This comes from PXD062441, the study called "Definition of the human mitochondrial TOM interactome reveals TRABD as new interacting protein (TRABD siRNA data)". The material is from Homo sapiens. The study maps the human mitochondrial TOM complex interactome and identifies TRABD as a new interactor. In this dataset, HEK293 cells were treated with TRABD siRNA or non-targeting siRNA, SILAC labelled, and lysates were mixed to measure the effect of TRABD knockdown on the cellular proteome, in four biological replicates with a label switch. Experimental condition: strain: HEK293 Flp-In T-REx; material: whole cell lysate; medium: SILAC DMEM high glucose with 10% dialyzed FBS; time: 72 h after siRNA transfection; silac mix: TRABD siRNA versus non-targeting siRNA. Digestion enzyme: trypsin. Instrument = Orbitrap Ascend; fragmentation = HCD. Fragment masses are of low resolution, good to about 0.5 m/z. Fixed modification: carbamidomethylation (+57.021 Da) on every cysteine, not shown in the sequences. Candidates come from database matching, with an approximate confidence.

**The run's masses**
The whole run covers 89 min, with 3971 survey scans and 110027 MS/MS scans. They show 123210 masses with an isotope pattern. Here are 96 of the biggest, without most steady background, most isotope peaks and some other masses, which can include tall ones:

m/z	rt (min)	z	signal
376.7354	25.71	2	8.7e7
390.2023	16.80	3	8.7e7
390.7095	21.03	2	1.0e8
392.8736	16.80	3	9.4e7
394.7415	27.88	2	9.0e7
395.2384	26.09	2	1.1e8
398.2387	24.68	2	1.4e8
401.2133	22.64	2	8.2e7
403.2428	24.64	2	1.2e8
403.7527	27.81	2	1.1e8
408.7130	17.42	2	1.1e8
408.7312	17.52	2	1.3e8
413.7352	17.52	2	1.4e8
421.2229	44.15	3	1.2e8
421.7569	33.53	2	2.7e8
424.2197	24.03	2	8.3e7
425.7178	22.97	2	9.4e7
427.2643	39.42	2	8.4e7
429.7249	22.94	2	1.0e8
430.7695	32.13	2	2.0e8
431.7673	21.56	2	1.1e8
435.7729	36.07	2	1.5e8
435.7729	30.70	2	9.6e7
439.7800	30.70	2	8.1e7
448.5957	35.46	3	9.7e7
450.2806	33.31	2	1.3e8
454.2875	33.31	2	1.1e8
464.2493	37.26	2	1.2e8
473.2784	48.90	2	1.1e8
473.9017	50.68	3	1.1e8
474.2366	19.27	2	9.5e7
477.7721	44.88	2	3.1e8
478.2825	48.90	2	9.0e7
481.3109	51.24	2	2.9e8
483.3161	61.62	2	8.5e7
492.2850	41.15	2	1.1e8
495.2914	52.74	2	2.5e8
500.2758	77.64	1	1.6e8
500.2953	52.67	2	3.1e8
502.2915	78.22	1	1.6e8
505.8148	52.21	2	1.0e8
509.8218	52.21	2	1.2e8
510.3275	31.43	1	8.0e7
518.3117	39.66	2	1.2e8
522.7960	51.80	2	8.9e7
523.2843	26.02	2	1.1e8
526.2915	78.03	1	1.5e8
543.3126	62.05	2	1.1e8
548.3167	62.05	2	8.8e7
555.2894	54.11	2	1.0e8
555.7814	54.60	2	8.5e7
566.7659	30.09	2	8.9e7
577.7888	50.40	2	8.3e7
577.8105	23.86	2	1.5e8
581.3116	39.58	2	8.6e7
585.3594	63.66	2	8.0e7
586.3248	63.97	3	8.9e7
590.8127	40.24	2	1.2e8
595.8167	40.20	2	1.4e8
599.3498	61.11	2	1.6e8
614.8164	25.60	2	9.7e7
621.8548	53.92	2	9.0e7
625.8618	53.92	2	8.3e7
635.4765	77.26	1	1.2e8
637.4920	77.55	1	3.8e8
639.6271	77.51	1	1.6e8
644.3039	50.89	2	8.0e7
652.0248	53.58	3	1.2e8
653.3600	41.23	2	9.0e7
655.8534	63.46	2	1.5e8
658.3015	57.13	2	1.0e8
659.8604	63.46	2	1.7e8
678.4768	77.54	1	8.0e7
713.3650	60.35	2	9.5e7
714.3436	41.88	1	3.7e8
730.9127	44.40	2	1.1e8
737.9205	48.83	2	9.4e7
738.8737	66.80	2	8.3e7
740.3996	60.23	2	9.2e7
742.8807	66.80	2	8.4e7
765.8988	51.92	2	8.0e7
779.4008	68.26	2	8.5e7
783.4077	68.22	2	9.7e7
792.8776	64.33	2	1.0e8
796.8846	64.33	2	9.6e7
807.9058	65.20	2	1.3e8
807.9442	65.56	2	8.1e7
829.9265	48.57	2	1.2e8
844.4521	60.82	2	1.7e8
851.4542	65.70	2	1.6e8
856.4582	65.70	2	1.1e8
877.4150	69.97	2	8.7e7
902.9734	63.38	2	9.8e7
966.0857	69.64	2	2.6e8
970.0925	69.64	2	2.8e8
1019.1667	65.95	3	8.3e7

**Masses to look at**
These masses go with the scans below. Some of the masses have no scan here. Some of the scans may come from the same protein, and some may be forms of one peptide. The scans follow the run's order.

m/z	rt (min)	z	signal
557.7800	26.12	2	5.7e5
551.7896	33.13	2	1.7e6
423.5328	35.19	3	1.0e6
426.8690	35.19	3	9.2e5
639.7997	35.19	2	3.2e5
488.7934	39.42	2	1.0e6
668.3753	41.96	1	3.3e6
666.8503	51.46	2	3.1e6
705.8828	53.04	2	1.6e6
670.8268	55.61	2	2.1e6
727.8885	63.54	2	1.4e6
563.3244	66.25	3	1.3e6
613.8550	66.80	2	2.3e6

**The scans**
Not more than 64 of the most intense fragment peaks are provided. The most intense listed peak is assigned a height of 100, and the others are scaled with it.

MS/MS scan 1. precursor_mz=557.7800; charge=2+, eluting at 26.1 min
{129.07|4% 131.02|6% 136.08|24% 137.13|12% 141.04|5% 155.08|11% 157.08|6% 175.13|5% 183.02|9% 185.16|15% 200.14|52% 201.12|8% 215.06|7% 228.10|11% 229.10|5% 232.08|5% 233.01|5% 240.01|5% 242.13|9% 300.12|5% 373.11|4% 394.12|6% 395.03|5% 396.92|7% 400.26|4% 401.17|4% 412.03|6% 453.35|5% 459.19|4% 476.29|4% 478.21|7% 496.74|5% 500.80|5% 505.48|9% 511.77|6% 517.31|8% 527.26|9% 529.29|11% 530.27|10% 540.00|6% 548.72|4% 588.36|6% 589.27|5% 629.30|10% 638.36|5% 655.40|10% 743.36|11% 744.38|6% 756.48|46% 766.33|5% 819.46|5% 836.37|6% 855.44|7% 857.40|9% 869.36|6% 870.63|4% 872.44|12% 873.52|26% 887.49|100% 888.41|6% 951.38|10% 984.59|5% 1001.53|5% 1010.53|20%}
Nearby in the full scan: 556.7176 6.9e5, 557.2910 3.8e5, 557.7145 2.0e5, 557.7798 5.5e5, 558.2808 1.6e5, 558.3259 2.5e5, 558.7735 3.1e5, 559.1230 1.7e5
Peaks accounted for: 185.16 = y1, 527.26 = y4, 655.40 = y5, 756.48 = y6, 887.49 = y7, 500.80 = y8^2+, 228.10 = b2, 588.36 = b5, 638.36 = y5-NH3, 869.36 = y7-H2O, 200.14 = a2, 888.41 = y7 M+1
Candidate: NIMTQNVER[+10.0083]
Est. probability: 0.99
Competing matches: -
Protein: Vesicle-associated membrane protein 8 (VAMP8, Q9BV40)

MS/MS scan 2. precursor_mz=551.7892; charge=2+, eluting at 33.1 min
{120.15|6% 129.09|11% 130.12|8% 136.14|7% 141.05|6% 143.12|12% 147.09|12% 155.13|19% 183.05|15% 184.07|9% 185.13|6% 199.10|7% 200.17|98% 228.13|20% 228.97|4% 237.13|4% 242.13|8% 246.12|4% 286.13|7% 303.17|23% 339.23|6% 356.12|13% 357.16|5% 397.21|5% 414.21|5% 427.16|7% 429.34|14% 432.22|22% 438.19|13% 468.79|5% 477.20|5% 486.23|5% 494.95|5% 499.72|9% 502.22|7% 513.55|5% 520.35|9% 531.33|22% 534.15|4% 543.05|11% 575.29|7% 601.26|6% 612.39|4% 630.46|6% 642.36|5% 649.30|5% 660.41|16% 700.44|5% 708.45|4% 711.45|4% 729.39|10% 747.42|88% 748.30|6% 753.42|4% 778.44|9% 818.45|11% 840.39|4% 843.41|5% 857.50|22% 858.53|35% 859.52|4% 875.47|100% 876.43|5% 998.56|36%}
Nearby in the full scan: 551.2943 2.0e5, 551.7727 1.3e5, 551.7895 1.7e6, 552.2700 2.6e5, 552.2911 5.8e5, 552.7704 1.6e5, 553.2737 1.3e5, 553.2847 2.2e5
Peaks accounted for: 147.09 = y1, 246.12 = y2, 303.17 = y3, 432.22 = y4, 531.33 = y5, 660.41 = y6, 747.42 = y7, 875.47 = y8, 438.19 = y8^2+, 494.95 = y9^2+, 228.13 = b2, 356.12 = b3, 857.50 = b8, 129.09 = y1-H2O, 286.13 = y3-NH3, 414.21 = y4-H2O, 642.36 = y6-H2O, 729.39 = y7-H2O, 429.34 = y8-H2O^2+, 339.23 = b3-NH3, 840.39 = b8-NH3, 200.17 = a2, 543.05 = parent-H2O^2+, 748.30 = y7 M+1, 876.43 = y8 M+1
Candidate: NLQSEVEGVK
Est. probability: 0.99
Competing matches: -
Protein: Vesicle-associated membrane protein 8 (VAMP8, Q9BV40)

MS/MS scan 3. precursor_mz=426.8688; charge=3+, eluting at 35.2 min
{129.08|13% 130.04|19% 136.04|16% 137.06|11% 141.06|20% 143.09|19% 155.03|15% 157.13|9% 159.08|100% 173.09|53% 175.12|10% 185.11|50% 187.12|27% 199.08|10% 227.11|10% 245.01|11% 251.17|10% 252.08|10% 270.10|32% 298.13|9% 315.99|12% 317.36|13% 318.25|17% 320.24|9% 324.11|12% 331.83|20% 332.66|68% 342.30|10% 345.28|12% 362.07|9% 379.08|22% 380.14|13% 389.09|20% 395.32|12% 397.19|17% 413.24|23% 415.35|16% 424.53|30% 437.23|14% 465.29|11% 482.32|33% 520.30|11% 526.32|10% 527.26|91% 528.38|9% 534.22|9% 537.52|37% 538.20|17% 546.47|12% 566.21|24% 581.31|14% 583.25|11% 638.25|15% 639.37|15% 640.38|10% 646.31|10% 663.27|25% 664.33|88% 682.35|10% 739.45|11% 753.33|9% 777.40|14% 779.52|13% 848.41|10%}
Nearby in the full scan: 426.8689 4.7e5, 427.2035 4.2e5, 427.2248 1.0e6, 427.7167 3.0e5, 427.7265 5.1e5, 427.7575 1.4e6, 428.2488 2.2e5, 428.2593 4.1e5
Peaks accounted for: 185.11 = y1, 413.24 = y3, 527.26 = y4, 664.33 = y5, 332.66 = y5^2+, 777.40 = y6, 848.41 = y7, 482.32 = y8^2+, 187.12 = b2, 298.13 = b3-H2O, 159.08 = a2, 528.38 = y4 M+1
Candidate: DAEDALHNLDR[+10.0083]
Est. probability: 0.99
Competing matches: -
Protein: Serine/arginine-rich splicing factor 10 (SRSF10, O75494)

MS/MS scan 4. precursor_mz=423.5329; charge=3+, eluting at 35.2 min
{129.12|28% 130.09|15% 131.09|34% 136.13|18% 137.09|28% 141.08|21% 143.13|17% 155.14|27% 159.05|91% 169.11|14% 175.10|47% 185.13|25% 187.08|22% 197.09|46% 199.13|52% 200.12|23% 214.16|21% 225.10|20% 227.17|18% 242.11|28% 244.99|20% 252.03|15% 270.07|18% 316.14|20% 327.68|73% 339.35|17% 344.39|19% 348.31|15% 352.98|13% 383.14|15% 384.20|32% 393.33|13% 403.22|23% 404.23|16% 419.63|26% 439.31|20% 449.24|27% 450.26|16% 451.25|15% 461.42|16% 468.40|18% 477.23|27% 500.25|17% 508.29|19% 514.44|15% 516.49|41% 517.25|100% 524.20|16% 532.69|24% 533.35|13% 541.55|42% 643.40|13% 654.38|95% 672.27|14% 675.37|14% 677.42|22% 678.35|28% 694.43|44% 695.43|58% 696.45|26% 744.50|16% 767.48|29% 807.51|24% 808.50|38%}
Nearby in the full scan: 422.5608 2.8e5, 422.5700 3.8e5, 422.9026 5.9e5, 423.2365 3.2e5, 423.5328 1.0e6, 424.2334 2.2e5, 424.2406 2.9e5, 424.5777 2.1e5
Compared with scan 3, this peptide measures about 10.01 Da lighter. Shared peaks include that scan's b2. Moved by the same mass, divided by the ion's charge: that scan's y1 to 175.10, y3 to 403.22, y4 to 517.25, y5 to 654.38, y5^2+ to 327.68.
Peaks accounted for: 175.10 = y1, 403.22 = y3, 517.25 = y4, 654.38 = y5, 327.68 = y5^2+, 767.48 = y6, 384.20 = y6^2+, 477.23 = y8^2+, 541.55 = y9^2+, 187.08 = b2, 316.14 = b3, 500.25 = y4-NH3, 169.11 = b2-H2O, 159.05 = a2
Candidate: DAEDALHNLDR
Est. probability: 0.99
Competing matches: -
Protein: Serine/arginine-rich splicing factor 10 (SRSF10, O75494)

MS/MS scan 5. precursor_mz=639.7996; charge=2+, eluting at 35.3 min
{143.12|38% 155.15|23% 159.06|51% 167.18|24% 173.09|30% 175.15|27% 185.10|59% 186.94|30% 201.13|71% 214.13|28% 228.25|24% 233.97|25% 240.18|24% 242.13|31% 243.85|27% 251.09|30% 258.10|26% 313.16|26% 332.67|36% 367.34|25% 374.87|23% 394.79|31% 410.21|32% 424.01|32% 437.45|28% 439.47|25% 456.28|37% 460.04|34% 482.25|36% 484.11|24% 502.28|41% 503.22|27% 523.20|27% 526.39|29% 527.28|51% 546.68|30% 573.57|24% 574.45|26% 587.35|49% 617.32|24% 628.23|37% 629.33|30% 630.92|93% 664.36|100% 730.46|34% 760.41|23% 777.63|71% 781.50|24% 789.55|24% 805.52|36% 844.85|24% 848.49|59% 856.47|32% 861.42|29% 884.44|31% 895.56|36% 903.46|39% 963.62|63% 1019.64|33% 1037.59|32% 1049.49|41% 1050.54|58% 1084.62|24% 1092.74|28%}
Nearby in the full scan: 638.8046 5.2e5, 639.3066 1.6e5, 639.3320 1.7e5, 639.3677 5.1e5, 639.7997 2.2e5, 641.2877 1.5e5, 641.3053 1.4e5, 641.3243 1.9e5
Same neutral mass as scan 3, at another charge and at about the same time. The peaks in common include scan 3's b2, y1, y4, y5, y5^2+, y6, y7 and y8^2+.
Peaks accounted for: 185.10 = y1, 527.28 = y4, 664.36 = y5, 332.67 = y5^2+, 777.63 = y6, 848.49 = y7, 963.62 = y8, 482.25 = y8^2+, 1092.74 = y9, 186.94 = b2, 502.28 = b5, 167.18 = y1-H2O, 760.41 = y6-NH3, 484.11 = b5-H2O, 159.06 = a2, 630.92 = parent-H2O^2+
Candidate: DAEDALHNLDR[+10.0083]
Est. probability: 0.99
Competing matches: -
Protein: Serine/arginine-rich splicing factor 10 (SRSF10, O75494)

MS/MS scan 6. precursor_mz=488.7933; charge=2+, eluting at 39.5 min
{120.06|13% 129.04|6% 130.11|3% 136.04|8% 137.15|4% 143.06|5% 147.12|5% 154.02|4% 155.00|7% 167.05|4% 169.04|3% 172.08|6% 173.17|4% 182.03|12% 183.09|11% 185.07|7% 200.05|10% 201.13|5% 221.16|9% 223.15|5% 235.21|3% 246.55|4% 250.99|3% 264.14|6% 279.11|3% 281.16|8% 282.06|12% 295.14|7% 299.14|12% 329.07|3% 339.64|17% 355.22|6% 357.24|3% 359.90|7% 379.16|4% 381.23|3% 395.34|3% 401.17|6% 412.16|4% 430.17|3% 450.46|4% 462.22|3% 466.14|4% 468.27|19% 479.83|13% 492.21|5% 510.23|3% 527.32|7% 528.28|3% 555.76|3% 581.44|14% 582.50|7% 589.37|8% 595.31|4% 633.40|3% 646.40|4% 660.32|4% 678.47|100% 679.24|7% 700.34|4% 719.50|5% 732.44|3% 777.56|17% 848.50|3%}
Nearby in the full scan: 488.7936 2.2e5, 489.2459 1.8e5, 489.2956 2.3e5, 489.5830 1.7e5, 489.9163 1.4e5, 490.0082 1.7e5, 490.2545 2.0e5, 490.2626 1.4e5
Peaks accounted for: 185.07 = y1, 381.23 = y3, 468.27 = y4, 581.44 = y5, 678.47 = y6, 339.64 = y6^2+, 777.56 = y7, 848.50 = y8, 200.05 = b2, 299.14 = b3, 167.05 = y1-H2O, 264.14 = y2-H2O, 660.32 = y6-H2O, 182.03 = b2-H2O, 281.16 = b3-H2O, 379.16 = b4-NH3, 492.21 = b5-NH3, 172.08 = a2, 282.06 = y2 or b3-NH3, 479.83 = parent-H2O^2+
Candidate: QAVPISVPR[+10.0083]
Est. probability: 0.99
Competing matches: -
Protein: Sorting nexin-27 (SNX27, Q96L92)

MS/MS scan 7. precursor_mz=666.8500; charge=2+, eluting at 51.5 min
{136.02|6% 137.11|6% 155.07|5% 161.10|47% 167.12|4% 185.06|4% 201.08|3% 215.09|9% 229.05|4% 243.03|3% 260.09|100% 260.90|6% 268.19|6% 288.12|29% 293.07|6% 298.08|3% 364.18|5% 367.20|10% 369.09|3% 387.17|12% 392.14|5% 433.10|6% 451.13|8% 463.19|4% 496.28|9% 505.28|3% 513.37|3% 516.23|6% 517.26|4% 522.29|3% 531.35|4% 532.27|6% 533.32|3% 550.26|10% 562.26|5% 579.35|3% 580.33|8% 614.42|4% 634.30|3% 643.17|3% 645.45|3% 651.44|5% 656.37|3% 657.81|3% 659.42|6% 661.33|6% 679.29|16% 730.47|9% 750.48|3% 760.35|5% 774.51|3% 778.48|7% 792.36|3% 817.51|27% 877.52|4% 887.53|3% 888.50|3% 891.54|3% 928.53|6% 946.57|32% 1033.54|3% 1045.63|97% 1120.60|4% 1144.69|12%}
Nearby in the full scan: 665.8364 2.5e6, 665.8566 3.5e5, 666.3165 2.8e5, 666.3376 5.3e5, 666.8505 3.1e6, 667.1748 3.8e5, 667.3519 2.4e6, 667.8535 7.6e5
Peaks accounted for: 185.06 = y1, 298.08 = y2, 656.37 = y5, 268.19 = b2, 367.20 = b3, 167.12 = y1-H2O, 496.28 = b4-H2O, 659.42 = b5-H2O, 887.53 = b7-NH3, 1120.60 = a9, 136.02 = Y immonium
Candidate: K[+8.0142]MVM[+15.9949]YLNMLR[+10.0083]
Est. probability: 0.40
Competing matches: K[+8.0142]MVMYLNM[+15.9949]LR[+10.0083] (confidence 0.25)
Protein: Sorting nexin-27 (SNX27, Q96L92), if the peptide is right

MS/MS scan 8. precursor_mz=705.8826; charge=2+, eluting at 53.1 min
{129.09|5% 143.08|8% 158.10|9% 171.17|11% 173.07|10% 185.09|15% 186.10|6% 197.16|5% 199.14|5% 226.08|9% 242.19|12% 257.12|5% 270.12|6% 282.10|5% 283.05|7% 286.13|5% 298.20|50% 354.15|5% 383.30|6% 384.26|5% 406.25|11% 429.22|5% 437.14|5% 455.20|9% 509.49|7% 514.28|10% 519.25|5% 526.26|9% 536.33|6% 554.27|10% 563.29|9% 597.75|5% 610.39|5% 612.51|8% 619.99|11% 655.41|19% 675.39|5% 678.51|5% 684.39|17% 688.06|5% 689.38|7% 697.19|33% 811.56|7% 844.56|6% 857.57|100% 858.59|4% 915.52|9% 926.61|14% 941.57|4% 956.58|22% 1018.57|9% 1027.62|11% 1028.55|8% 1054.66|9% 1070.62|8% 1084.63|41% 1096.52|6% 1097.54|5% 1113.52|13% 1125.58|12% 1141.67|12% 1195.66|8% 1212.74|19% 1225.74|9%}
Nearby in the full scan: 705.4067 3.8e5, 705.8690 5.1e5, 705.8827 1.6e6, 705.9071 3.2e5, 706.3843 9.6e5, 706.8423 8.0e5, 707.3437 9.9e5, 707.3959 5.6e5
Peaks accounted for: 185.09 = y1, 526.26 = y4, 689.38 = y5, 857.57 = y7, 429.22 = y7^2+, 956.58 = y8, 1027.62 = y9, 514.28 = y9^2+, 1084.63 = y10, 1212.74 = y11, 655.41 = y12^2+, 199.14 = b2, 384.26 = b4, 455.20 = b5, 554.27 = b6, 282.10 = y2-H2O, 1195.66 = y11-NH3, 437.14 = b5-H2O, 536.33 = b6-H2O, 171.17 = a2, 697.19 = parent-H2O^2+, 858.59 = y7 M+1, 1028.55 = y9 M+1
Candidate: TPQGAVPAYLLDR[+10.0083]
Est. probability: 0.99
Competing matches: -
Protein: Ribosome biogenesis protein NSA2 homolog (NSA2, O95478)

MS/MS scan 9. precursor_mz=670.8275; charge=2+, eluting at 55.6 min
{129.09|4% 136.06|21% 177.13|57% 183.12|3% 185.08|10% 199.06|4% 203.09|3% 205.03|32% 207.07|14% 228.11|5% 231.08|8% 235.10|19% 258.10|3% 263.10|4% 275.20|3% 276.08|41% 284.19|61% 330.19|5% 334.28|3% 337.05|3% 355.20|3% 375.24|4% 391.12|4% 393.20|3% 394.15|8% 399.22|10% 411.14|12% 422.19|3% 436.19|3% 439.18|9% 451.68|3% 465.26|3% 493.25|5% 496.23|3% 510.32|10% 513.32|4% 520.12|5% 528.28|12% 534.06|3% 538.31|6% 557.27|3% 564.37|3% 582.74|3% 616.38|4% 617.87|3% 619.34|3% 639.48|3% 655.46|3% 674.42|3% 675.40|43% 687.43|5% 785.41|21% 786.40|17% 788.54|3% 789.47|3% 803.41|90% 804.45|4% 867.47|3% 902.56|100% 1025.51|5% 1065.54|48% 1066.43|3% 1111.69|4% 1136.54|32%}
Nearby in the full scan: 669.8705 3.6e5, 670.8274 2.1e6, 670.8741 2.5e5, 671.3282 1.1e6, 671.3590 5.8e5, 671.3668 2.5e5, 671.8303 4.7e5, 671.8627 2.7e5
Peaks accounted for: 185.08 = y1, 284.19 = y2, 399.22 = y3, 528.28 = y4, 675.40 = y5, 803.41 = y6, 902.56 = y7, 1065.54 = y8, 1136.54 = y9, 205.03 = b2, 276.08 = b3, 439.18 = b4, 538.31 = b5, 258.10 = b3-H2O, 177.13 = a2, 411.14 = a4, 510.32 = a5 or y4-H2O, 785.41 = y6-H2O or a7, 136.06 = Y immonium, 804.45 = y6 M+1, 1066.43 = y8 M+1
Candidate: GFAYVQFEDVR[+10.0083]
Est. probability: 0.99
Competing matches: -
Protein: Serine/arginine-rich splicing factor 10 (SRSF10, O75494) (or a close relative)

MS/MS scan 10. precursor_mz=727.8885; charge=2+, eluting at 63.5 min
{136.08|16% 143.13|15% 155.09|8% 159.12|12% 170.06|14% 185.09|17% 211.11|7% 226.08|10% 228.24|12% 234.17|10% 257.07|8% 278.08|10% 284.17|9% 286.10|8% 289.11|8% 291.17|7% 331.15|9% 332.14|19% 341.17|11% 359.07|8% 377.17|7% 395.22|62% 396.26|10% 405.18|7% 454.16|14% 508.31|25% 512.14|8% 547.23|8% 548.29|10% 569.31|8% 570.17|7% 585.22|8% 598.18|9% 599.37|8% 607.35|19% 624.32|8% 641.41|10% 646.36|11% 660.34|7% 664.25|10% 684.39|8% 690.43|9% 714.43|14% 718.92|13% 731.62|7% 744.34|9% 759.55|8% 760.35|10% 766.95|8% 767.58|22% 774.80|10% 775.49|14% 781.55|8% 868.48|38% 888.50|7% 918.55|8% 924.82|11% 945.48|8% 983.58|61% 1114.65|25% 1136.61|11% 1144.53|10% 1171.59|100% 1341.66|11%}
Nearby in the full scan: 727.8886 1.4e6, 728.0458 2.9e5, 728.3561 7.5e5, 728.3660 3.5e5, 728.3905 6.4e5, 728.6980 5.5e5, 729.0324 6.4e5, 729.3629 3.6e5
Peaks accounted for: 185.09 = y1, 395.22 = y3, 508.31 = y4, 607.35 = y5, 868.48 = y7, 983.58 = y8, 1114.65 = y9, 1171.59 = y10, 1341.66 = y12, 284.17 = b3, 341.17 = b4, 377.17 = y3-H2O, 454.16 = b5-H2O, 569.31 = b6-H2O, 143.13 = a2, 660.34 = a7, 718.92 = parent-H2O^2+, 396.26 = y3 M+1
Candidate: LGIGMDTCVIPLR[+10.0083]
Est. probability: 0.99
Competing matches: -
Protein: Selenide, water dikinase 1 (SEPHS1, P49903)

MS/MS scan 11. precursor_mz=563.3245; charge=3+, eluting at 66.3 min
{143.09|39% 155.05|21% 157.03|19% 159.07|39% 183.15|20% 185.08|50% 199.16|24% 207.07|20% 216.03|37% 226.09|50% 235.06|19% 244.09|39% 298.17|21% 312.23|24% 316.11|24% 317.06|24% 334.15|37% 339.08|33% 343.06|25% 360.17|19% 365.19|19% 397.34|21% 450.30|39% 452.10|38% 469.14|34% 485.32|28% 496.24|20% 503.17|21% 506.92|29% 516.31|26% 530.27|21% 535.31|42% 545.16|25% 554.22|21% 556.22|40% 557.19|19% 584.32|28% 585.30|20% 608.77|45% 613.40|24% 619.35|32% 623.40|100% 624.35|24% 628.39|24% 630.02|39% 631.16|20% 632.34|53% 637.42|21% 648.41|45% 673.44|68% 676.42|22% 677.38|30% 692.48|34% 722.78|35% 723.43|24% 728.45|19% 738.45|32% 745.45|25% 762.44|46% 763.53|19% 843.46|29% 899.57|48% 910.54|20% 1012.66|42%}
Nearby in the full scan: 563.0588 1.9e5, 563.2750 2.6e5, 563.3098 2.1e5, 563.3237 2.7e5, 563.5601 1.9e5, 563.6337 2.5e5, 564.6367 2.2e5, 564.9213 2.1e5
Peaks accounted for: 155.05 = y1, 226.09 = y2, 339.08 = y3, 535.31 = y5, 648.41 = y6, 762.44 = y7, 899.57 = y8, 450.30 = y8^2+, 1012.66 = y9, 506.92 = y9^2+, 556.22 = y10^2+, 630.02 = y11^2+, 673.44 = y12^2+, 244.09 = b2, 343.06 = b3, 676.42 = b6, 745.45 = y7-NH3, 216.03 = a2, 722.78 = y13^2+ or b13-H2O^2+, 763.53 = y7 M+1
Candidate: NEVSFVIHNLPVLAK[+8.0142]
Est. probability: 0.99
Competing matches: -
Protein: Selenide, water dikinase 1 (SEPHS1, P49903)

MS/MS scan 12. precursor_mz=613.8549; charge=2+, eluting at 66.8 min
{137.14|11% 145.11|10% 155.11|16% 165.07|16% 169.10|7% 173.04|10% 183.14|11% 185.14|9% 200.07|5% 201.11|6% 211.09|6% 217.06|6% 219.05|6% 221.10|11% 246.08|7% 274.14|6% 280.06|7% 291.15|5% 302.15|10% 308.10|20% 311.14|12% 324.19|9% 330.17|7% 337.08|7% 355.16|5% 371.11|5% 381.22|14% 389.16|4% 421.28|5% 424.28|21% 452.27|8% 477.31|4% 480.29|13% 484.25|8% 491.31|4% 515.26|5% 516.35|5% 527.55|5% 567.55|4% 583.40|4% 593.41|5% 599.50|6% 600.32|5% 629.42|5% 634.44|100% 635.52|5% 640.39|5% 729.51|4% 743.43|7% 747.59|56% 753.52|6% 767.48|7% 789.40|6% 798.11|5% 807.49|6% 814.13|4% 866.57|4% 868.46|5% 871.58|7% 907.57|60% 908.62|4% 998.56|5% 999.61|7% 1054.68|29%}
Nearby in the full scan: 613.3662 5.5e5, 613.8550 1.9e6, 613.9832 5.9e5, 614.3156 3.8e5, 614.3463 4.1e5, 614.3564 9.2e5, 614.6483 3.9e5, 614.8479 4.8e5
Peaks accounted for: 311.14 = y3, 424.28 = y4, 634.44 = y6, 747.59 = y7, 907.57 = y8, 1054.68 = y9, 173.04 = b2, 480.29 = b4, 593.41 = b5, 137.14 = y1-H2O, 729.51 = y7-H2O, 302.15 = b3-H2O, 145.11 = a2, 452.27 = a4, 155.11 = y1 or b2-H2O, 635.52 = y6 M+1, 908.62 = y8 M+1
Candidate: ATFCLPILGVK[+8.0142]
Est. probability: 0.99
Competing matches: -
Protein: Ribosome biogenesis protein NSA2 homolog (NSA2, O95478)

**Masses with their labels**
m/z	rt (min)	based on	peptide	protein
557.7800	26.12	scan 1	NIMTQNVER[+10.0083]	VAMP8
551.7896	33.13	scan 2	NLQSEVEGVK	VAMP8
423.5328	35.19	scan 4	DAEDALHNLDR	SRSF10
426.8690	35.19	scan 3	DAEDALHNLDR[+10.0083]	SRSF10
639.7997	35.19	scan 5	DAEDALHNLDR[+10.0083]	SRSF10
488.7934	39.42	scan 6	QAVPISVPR[+10.0083]	SNX27
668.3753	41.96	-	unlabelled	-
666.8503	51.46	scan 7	K[+8.0142]MVM[+15.9949]YLNMLR[+10.0083] (only a guess)	SNX27, if the peptide is right
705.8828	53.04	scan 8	TPQGAVPAYLLDR[+10.0083]	NSA2
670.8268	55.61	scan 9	GFAYVQFEDVR[+10.0083]	SRSF10 (or a close relative)
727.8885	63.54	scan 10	LGIGMDTCVIPLR[+10.0083]	SEPHS1
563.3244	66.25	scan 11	NEVSFVIHNLPVLAK[+8.0142]	SEPHS1
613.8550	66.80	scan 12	ATFCLPILGVK[+8.0142]	NSA2

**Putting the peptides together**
- Scans 1 and 2: 2 peptides of Vesicle-associated membrane protein 8 (VAMP8, Q9BV40). These scans cover residues 15-33 of its 100 residues.
- Scans 3, 4, 5 and 9: 2 peptides of Serine/arginine-rich splicing factor 10 (SRSF10, O75494). These scans cover residues 52-73 of its 262 residues. 1 of the peptides could also come from a close relative.
- Scans 8 and 12: 2 peptides of Ribosome biogenesis protein NSA2 homolog (NSA2, O95478). These scans cover residues 81-93 and 190-200 of its 260 residues.
- Scans 10 and 11: 2 peptides of Selenide, water dikinase 1 (SEPHS1, P49903). These scans cover residues 64-76 and 284-298 of its 392 residues.